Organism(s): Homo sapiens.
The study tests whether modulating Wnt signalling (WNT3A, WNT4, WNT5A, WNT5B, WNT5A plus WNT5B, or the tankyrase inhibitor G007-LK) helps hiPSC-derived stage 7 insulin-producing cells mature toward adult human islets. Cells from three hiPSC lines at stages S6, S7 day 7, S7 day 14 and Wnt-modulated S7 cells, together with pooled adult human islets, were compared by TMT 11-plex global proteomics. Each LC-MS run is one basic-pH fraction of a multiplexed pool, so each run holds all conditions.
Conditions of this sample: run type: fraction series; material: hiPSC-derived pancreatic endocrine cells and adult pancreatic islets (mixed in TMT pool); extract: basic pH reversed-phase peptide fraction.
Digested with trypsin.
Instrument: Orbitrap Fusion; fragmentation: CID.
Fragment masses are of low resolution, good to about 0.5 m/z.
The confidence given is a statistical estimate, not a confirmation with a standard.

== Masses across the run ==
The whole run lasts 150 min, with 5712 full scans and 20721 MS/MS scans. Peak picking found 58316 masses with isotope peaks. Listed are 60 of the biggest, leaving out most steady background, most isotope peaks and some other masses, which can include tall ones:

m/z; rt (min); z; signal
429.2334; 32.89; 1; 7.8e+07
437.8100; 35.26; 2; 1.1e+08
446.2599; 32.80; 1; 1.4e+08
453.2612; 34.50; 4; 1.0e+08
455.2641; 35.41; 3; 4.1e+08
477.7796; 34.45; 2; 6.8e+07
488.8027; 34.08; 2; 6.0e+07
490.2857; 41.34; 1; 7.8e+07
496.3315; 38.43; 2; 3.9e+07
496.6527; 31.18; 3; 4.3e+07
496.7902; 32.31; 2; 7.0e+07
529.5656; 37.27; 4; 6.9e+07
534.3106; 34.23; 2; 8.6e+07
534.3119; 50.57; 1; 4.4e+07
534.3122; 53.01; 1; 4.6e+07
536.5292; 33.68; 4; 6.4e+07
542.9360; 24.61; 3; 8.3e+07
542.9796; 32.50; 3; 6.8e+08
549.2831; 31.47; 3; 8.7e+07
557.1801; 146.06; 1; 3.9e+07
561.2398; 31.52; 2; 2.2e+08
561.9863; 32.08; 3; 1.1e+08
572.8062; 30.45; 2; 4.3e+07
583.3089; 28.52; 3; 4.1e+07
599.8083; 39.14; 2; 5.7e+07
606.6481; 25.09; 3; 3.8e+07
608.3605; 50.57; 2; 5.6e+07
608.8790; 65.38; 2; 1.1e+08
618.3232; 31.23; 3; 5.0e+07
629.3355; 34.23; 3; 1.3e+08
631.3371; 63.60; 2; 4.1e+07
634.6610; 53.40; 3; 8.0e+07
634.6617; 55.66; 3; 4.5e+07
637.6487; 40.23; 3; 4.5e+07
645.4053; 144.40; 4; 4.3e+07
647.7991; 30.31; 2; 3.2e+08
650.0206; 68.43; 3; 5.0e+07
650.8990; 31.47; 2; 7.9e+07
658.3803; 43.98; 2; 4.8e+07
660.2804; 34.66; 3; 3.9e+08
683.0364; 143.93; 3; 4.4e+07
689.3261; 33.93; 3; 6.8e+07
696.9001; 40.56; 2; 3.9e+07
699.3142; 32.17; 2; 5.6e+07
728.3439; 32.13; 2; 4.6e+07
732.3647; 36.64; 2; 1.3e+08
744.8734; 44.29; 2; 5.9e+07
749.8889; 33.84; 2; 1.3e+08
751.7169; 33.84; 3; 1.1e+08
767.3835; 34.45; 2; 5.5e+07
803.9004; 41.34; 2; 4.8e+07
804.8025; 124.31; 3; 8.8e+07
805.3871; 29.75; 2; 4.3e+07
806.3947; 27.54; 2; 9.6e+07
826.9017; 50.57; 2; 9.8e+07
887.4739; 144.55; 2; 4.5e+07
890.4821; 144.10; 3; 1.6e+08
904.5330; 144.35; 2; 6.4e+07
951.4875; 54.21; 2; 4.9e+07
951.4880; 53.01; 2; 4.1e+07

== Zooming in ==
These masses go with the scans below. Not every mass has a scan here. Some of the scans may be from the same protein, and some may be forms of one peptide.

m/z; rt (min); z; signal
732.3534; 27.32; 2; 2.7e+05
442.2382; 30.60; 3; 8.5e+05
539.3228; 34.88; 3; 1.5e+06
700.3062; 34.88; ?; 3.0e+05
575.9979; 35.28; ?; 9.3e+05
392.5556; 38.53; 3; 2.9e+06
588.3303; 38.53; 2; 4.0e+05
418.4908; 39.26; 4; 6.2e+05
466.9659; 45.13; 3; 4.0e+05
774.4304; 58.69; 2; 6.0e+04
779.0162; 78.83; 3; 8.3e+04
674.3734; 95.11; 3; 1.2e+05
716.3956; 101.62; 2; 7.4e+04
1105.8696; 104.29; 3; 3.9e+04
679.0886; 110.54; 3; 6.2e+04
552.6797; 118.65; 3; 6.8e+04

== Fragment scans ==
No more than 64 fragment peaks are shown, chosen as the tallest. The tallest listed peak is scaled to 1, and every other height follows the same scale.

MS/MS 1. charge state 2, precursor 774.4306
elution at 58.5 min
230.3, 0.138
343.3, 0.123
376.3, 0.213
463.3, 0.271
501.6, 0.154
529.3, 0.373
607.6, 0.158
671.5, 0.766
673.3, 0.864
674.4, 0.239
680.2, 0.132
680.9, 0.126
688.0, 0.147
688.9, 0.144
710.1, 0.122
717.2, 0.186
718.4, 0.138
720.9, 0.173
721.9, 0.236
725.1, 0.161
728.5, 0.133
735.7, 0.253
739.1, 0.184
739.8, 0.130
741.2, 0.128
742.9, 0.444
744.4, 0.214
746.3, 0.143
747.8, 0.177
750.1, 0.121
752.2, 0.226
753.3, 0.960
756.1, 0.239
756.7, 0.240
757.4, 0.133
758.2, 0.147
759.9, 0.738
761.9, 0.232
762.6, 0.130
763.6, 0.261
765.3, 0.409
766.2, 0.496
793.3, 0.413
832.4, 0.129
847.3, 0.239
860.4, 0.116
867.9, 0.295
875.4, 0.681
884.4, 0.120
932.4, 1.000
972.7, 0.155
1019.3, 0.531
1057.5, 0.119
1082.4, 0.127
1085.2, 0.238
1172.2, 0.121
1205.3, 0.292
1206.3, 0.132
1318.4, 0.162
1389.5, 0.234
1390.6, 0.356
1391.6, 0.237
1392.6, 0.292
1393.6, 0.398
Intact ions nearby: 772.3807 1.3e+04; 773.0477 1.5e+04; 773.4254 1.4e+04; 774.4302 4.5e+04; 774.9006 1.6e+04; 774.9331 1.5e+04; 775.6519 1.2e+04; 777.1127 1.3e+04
Possible peptides:
1) [+229.1629]-LGEGC[+57.0215]EPISK[+229.1629]: 0.99
Source protein: tRNA methyltransferase 10 homolog A (TRMT10A, Q8TBZ6)
Fragment annotation: [(376.3, "y1"), (463.3, "y2"), (673.3, "y4"), (1019.3, "y7"), (1205.3, "y9"), (343.3, "b1"), (529.3, "b3"), (746.3, "b5"), (875.4, "b6"), (765.3, "prec-H2O++"), (766.2, "prec-NH3++"), (674.4, "y4 M+1"), (1206.3, "y9 M+1")]

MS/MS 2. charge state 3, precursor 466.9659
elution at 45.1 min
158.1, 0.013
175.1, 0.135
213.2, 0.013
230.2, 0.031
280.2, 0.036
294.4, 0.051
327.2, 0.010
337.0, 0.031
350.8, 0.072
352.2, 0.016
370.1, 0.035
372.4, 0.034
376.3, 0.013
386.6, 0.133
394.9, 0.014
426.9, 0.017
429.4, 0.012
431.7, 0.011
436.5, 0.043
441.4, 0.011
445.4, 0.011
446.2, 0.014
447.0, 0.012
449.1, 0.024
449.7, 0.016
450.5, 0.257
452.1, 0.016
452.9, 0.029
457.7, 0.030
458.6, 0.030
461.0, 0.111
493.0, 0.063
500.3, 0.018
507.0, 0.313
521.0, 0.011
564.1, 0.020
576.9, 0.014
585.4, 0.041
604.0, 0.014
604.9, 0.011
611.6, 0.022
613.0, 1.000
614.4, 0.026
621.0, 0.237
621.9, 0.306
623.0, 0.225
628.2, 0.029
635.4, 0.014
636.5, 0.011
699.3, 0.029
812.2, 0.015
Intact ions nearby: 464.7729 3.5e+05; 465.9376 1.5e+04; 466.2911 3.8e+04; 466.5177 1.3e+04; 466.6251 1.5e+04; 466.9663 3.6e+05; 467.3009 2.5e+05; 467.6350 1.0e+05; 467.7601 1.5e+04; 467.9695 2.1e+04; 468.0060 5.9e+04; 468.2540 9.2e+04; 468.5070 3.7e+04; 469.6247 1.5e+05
Possible peptides:
1) [+229.1629]-K[+229.1629]LAQLPDR: 0.99
Source protein: Vesicle-trafficking protein SEC22a (SEC22A, Q96IW7)
Fragment annotation: [(175.1, "y1"), (628.2, "y5"), (699.3, "y6"), (294.4, "b1++"), (386.6, "b3++"), (450.5, "b4++"), (507.0, "b5++"), (613.0, "b7++"), (370.1, "y3-NH3"), (461.0, "prec-H2O+++")]

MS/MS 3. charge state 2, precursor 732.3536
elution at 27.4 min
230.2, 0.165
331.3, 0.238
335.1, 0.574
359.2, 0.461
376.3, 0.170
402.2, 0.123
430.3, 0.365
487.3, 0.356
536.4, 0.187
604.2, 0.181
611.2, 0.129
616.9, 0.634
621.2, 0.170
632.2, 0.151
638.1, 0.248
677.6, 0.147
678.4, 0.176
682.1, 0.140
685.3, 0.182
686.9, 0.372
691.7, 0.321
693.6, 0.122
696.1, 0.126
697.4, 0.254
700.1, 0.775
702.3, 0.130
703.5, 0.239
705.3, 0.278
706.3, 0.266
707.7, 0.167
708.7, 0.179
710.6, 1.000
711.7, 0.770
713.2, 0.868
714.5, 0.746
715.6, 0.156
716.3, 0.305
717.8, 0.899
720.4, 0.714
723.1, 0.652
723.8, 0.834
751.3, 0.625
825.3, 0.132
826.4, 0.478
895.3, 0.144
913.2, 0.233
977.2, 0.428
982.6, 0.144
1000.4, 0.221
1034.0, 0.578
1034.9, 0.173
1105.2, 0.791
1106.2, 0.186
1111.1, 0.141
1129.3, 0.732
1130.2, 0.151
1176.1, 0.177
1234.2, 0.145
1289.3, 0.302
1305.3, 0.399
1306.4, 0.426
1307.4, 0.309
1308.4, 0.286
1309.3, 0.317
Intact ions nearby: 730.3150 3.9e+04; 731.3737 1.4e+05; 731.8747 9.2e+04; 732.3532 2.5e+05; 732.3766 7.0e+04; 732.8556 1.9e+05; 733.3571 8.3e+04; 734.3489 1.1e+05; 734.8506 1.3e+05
Possible peptides:
1) [+229.1629]-EAGPELSSEC[+57.0215]R: 0.99
Source protein: Rho guanine nucleotide exchange factor 40 (ARHGEF40, Q8TER5)
Fragment annotation: [(335.1, "y2"), (638.1, "y5"), (751.3, "y6"), (376.3, "y6++"), (977.2, "y8"), (1105.2, "y10"), (359.2, "b1"), (430.3, "b2"), (487.3, "b3"), (713.2, "b5"), (826.4, "b6"), (1000.4, "b8"), (1289.3, "b10"), (621.2, "y5-NH3"), (982.6, "b8-H2O"), (331.3, "a1"), (402.2, "a2"), (685.3, "a5"), (723.1, "prec-H2O++"), (1106.2, "y10 M+1")]

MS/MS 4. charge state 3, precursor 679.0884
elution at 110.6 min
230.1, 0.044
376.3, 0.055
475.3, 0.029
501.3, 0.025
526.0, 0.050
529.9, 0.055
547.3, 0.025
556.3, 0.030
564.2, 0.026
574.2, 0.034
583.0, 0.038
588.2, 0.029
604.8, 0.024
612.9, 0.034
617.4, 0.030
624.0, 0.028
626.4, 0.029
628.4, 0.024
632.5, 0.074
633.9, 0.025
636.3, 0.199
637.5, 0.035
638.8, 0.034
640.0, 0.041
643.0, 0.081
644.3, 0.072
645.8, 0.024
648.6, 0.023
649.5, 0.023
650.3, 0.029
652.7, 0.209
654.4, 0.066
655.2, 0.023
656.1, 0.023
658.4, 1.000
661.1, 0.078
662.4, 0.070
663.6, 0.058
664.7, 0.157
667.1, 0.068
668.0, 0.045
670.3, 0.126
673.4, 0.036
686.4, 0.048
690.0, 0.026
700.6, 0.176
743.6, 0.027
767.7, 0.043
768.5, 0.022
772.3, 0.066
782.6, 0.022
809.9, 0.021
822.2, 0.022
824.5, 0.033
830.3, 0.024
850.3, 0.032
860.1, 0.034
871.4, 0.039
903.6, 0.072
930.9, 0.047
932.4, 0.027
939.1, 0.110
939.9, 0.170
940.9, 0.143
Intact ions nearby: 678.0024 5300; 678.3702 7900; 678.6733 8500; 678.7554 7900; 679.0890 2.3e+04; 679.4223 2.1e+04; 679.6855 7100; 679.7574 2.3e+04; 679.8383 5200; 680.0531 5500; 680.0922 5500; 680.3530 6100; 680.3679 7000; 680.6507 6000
Possible peptides:
1) [+229.1629]-SALSAIVNGK[+229.1629]PYK[+229.1629]: 0.99
Source protein: Acyl-CoA synthetase short-chain family member 3, mitochondrial (ACSS3, Q9H6R3)
Fragment annotation: [(376.3, "y1"), (636.3, "y3"), (501.3, "b3"), (588.2, "b4"), (772.3, "b6"), (871.4, "b7"), (700.6, "b10++")]

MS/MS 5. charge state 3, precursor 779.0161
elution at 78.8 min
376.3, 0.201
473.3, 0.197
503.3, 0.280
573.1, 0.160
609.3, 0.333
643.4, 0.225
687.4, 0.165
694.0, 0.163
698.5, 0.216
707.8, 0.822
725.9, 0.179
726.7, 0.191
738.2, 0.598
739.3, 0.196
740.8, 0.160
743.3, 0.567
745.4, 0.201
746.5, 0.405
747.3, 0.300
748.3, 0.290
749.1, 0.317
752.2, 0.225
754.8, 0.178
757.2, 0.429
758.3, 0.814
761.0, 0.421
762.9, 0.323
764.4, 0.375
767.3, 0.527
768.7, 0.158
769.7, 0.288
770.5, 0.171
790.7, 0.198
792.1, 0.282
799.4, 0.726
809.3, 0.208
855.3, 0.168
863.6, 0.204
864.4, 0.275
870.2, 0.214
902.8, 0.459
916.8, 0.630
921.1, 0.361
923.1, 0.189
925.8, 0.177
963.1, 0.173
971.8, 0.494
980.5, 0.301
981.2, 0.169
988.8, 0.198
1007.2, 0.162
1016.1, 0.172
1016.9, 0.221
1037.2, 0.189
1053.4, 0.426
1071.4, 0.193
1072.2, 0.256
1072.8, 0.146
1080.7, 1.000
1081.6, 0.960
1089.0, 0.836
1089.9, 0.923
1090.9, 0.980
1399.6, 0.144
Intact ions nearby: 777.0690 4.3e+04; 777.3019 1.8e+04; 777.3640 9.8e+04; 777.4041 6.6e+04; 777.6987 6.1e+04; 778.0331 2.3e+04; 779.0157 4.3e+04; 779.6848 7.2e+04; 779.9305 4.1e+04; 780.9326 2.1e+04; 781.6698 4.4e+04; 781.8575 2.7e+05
Possible peptides:
1) [+229.1629]-YSEEANNLIEEC[+57.0215]EQAER with a sodium ion in place of a proton (+21.982 Da); the site is not settled: 0.90
Source protein: ERO1-like protein alpha (ERO1A, Q96HE7)
Fragment annotation: [(503.3, "y4"), (792.1, "y6"), (921.1, "y7"), (799.4, "y13++"), (863.6, "y14++"), (971.8, "y16++"), (609.3, "b3"), (738.2, "b4"), (809.3, "b5"), (707.8, "b10++"), (916.8, "b13++"), (981.2, "b14++"), (1016.9, "b15++"), (1080.7, "b16++"), (754.8, "y12-H2O++"), (1072.2, "y8 or b16-H2O++"), (739.3, "b4 M+1")]

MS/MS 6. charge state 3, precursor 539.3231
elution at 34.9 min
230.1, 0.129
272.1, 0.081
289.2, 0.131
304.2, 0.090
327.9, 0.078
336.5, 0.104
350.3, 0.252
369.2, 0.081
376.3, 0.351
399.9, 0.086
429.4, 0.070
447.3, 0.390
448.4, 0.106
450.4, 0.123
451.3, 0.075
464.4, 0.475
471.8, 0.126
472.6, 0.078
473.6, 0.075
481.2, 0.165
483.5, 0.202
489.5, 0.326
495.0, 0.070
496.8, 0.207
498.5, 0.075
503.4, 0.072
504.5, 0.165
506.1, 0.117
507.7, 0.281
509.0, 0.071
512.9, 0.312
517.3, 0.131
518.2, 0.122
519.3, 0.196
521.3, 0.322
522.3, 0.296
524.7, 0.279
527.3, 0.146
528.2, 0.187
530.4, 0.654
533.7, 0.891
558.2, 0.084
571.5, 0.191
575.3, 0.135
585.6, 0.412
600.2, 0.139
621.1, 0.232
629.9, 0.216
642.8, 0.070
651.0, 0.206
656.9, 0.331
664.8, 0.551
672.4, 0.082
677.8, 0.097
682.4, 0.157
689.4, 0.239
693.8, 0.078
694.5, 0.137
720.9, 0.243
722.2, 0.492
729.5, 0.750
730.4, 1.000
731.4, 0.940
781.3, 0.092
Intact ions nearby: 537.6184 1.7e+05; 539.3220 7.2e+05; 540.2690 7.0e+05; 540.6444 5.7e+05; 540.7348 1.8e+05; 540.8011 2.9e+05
Possible peptides:
1) [+229.1629]-ARLEVENQAK[+229.1629]: 0.99
Source protein: Conserved oligomeric Golgi complex subunit 5 (COG5, Q9UP83)
Fragment annotation: [(376.3, "y1"), (447.3, "y2"), (575.3, "y3"), (689.4, "y4"), (350.3, "b4++"), (399.9, "b5++"), (464.4, "b6++"), (521.3, "b7++"), (585.6, "b8++"), (621.1, "b9++"), (672.4, "y4-NH3"), (682.4, "b4-NH3"), (533.7, "prec-H2O+++"), (448.4, "y2 M+1")]

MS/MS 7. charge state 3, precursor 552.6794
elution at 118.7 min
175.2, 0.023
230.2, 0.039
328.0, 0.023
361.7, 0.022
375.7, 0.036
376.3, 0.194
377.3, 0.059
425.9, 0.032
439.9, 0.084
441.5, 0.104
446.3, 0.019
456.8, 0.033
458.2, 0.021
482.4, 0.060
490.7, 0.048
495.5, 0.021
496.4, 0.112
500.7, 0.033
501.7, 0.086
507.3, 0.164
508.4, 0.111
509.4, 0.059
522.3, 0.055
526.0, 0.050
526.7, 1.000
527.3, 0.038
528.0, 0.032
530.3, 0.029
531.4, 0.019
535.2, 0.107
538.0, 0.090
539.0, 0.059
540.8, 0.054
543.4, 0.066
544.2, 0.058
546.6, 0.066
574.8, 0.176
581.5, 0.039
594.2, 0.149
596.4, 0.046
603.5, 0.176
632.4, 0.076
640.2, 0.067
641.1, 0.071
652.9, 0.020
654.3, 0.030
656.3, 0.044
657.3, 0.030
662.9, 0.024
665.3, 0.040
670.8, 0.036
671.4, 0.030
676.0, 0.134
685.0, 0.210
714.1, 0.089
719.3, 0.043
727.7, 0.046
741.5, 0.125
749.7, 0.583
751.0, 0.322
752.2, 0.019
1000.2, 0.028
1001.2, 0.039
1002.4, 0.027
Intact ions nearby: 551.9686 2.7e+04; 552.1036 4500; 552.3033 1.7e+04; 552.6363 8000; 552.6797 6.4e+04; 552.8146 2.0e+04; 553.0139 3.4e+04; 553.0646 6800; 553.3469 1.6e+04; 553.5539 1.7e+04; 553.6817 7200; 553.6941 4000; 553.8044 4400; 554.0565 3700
Possible peptides:
1) [+229.1629]-YK[+229.1629]QLLTYIR: 0.98
Source protein: COP9 signalosome complex subunit 2 (COPS2, P61201)
Fragment annotation: [(175.2, "y1"), (665.3, "y5"), (632.4, "y8++"), (439.9, "b3++"), (496.4, "b4++"), (603.5, "b6++"), (685.0, "b7++"), (741.5, "b8++"), (535.2, "y4-NH3"), (676.0, "b7-H2O++")]

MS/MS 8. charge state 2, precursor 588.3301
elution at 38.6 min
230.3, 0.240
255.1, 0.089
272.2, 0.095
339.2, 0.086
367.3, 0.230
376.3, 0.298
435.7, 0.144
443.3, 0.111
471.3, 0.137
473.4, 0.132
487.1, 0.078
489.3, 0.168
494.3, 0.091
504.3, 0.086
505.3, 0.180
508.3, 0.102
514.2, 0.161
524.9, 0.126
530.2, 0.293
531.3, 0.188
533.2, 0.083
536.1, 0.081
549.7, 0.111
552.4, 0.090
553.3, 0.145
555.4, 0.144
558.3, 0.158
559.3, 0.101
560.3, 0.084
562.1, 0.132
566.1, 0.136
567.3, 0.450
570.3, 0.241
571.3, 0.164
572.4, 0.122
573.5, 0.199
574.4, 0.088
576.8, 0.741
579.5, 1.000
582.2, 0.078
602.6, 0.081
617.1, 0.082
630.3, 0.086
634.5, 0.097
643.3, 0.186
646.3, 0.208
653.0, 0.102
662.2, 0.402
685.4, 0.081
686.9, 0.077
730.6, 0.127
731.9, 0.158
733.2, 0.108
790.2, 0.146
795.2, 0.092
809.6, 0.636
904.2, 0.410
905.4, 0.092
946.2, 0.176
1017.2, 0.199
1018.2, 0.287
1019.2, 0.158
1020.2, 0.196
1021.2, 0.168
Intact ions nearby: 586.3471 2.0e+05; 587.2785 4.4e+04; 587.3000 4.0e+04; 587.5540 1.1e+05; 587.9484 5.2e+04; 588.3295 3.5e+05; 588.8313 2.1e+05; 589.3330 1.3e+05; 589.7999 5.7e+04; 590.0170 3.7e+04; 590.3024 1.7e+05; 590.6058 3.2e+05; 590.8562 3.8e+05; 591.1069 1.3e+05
Possible peptides:
1) [+229.1629]-HYIFNPR: 0.90
Source protein: UDP-glucose:glycoprotein glucosyltransferase 1 (UGGT1, Q9NYU2)
Fragment annotation: [(272.2, "y2"), (533.2, "y4"), (646.3, "y5"), (809.6, "y6"), (367.3, "b1"), (530.2, "b2"), (643.3, "b3"), (790.2, "b4"), (904.2, "b5"), (339.2, "a1"), (579.5, "prec-H2O++"), (905.4, "b5 M+1")]

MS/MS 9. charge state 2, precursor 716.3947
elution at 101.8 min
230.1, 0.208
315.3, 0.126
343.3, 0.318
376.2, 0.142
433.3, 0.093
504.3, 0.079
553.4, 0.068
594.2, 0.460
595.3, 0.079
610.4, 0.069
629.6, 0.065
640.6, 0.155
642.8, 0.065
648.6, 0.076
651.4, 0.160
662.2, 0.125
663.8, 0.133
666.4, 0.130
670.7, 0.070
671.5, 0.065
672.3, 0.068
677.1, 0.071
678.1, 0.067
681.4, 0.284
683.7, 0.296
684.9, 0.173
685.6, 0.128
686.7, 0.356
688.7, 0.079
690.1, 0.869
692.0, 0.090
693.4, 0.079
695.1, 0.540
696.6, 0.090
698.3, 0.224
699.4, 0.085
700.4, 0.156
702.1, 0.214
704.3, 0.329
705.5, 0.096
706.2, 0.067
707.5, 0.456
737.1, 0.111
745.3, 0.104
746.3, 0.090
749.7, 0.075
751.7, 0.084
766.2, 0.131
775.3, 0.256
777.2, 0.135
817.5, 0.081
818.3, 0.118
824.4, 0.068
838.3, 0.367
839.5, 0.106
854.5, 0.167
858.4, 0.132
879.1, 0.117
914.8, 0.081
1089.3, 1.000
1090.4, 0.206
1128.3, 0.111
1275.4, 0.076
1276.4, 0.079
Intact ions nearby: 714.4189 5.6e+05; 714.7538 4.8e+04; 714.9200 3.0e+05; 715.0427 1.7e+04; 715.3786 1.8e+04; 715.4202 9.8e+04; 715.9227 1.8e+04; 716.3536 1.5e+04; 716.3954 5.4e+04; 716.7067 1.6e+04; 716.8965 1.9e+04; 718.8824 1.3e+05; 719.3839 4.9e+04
Possible peptides:
1) [+229.1629]-LPILGDAC[+57.0215]STR: 0.90
Source protein: WD repeat-containing protein 19 (WDR19, Q8NEZ3)
Fragment annotation: [(594.2, "y5"), (766.2, "y7"), (879.1, "y8"), (1089.3, "y10"), (343.3, "b1"), (553.4, "b3"), (666.4, "b4"), (838.3, "b6"), (705.5, "b5-H2O"), (315.3, "a1"), (707.5, "prec-H2O++"), (595.3, "y5 M+1"), (839.5, "b6 M+1"), (1090.4, "y10 M+1")]

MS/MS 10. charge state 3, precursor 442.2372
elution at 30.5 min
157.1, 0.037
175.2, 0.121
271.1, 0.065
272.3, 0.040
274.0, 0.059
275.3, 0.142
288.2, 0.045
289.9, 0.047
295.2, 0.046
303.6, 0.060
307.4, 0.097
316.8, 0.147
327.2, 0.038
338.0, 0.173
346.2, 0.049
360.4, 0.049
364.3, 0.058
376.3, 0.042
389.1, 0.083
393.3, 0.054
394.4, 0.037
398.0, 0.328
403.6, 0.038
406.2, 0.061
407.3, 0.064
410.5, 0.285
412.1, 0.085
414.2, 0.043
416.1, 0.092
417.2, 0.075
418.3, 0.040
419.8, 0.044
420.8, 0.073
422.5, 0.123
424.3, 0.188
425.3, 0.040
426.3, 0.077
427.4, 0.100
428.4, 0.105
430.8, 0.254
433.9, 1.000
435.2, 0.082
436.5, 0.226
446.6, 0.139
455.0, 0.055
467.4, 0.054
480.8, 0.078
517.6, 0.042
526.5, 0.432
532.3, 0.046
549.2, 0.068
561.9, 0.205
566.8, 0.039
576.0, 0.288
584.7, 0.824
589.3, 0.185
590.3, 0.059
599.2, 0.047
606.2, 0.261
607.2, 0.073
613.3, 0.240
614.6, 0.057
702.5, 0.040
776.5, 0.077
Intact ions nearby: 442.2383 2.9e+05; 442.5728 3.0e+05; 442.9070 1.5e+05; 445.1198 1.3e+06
Possible peptides:
1) [+229.1629]-YRGIGDC[+57.0215]VR: 0.99
Source protein: Tricarboxylate transport protein, mitochondrial (SLC25A1, P53007)
Fragment annotation: [(175.2, "y1"), (274.0, "y2"), (433.9, "y3"), (446.6, "b6++"), (526.5, "b7++"), (576.0, "b8++"), (416.1, "y3-H2O"), (589.3, "b3-NH3"), (275.3, "y4++ or b2++"), (389.1, "b5++ or y7++"), (606.2, "y5 or b3"), (436.5, "prec-H2O+++"), (590.3, "b3-NH3 M+1")]

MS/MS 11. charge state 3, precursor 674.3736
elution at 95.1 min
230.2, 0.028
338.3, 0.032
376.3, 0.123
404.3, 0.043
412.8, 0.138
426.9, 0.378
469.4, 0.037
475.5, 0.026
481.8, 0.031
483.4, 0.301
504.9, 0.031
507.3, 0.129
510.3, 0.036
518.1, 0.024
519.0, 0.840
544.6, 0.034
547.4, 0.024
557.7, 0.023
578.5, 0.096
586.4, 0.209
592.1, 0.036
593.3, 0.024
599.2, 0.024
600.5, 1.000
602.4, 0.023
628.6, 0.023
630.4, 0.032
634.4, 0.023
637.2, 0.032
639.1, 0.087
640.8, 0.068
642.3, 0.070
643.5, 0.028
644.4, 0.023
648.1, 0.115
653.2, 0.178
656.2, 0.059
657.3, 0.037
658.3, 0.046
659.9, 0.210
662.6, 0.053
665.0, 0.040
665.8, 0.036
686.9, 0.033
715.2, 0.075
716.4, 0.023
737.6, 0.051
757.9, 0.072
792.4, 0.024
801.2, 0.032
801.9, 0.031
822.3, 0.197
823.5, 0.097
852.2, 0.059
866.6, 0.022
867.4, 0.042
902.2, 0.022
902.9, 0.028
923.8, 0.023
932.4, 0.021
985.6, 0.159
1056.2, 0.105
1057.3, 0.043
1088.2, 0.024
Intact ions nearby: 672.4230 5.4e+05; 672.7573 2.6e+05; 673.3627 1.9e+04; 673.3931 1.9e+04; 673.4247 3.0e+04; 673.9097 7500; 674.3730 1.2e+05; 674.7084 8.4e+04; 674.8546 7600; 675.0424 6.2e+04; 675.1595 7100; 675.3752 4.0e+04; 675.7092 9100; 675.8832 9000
Possible peptides:
1) [+229.1629]-QVSNGHIAYFPAMK[+229.1629]: 0.99
Source protein: Nck-associated protein 1 (NCKAP1, Q9Y2A7)
Fragment annotation: [(376.3, "y1"), (507.3, "y2"), (578.5, "y3"), (822.3, "y5"), (985.6, "y6"), (715.2, "b5"), (426.9, "b6++"), (483.4, "b7++"), (519.0, "b8++"), (600.5, "b9++"), (757.9, "b12++"), (823.5, "b13++ or y13-H2O++"), (716.4, "b5 M+1")]

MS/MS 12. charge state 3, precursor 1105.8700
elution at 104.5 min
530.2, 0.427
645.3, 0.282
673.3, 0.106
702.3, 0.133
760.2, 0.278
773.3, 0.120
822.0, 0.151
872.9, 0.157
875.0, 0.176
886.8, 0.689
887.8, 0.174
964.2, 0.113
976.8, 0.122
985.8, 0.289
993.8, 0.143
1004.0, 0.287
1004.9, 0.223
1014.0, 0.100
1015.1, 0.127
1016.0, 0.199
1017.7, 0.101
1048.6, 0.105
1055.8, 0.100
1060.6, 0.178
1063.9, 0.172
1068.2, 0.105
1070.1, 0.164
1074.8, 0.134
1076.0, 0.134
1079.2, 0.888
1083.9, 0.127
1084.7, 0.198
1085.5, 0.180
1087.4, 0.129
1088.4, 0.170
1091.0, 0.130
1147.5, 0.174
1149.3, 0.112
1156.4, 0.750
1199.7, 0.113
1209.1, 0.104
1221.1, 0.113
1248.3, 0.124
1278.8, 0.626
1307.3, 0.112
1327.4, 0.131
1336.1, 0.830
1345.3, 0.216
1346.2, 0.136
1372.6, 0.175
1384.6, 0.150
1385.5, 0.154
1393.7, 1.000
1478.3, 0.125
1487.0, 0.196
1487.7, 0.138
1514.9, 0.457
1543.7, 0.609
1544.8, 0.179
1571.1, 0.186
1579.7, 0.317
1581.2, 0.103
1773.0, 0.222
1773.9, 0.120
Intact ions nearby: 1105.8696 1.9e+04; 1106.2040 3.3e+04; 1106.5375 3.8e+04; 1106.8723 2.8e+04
Possible peptides:
1) [+229.1629]-LTEENTTLREQVEPTPEDEDDDIELR: 0.99
Source protein: Retrotransposon-derived protein PEG10 (PEG10, Q86TG7)
Fragment annotation: [(530.2, "y4"), (645.3, "y5"), (760.2, "y6"), (1248.3, "y10"), (1345.3, "y11"), (673.3, "y11++"), (1543.7, "y13"), (1015.1, "y17++"), (1372.6, "y23++"), (1487.0, "y25++"), (702.3, "b4"), (1773.0, "b13"), (1156.4, "b18++"), (1221.1, "b19++"), (1278.8, "b20++"), (1336.1, "b21++"), (1393.7, "b22++"), (1514.9, "b24++"), (1571.1, "b25++"), (1147.5, "b18-H2O++"), (1384.6, "b22-H2O++"), (886.8, "y15++ or b13++"), (1346.2, "y11 M+1"), (1773.9, "b13 M+1")]

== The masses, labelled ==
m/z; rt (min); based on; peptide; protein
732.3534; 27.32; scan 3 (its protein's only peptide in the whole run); [+229.1629]-EAGPELSSEC[+57.0215]R; ARHGEF40 (rests on one peptide)
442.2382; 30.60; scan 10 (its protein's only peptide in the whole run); [+229.1629]-YRGIGDC[+57.0215]VR; SLC25A1 (rests on one peptide)
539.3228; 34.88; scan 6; [+229.1629]-ARLEVENQAK[+229.1629]; COG5
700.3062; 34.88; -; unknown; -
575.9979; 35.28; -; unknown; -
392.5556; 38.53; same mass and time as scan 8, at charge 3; [+229.1629]-HYIFNPR; UGGT1
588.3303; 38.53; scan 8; [+229.1629]-HYIFNPR; UGGT1
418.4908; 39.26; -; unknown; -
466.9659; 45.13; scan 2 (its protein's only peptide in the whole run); [+229.1629]-K[+229.1629]LAQLPDR; SEC22A (rests on one peptide)
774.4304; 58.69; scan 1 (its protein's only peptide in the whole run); [+229.1629]-LGEGC[+57.0215]EPISK[+229.1629]; TRMT10A (rests on one peptide)
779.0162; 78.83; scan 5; [+229.1629]-YSEEANNLIEEC[+57.0215]EQAER with a sodium ion in place of a proton (+21.982 Da); the site is not settled; ERO1A
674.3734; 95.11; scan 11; [+229.1629]-QVSNGHIAYFPAMK[+229.1629]; NCKAP1
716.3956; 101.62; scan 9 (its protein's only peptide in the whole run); [+229.1629]-LPILGDAC[+57.0215]STR; WDR19 (rests on one peptide)
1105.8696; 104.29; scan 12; [+229.1629]-LTEENTTLREQVEPTPEDEDDDIELR; PEG10
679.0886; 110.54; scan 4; [+229.1629]-SALSAIVNGK[+229.1629]PYK[+229.1629]; ACSS3
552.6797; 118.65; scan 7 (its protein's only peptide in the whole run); [+229.1629]-YK[+229.1629]QLLTYIR; COPS2 (rests on one peptide)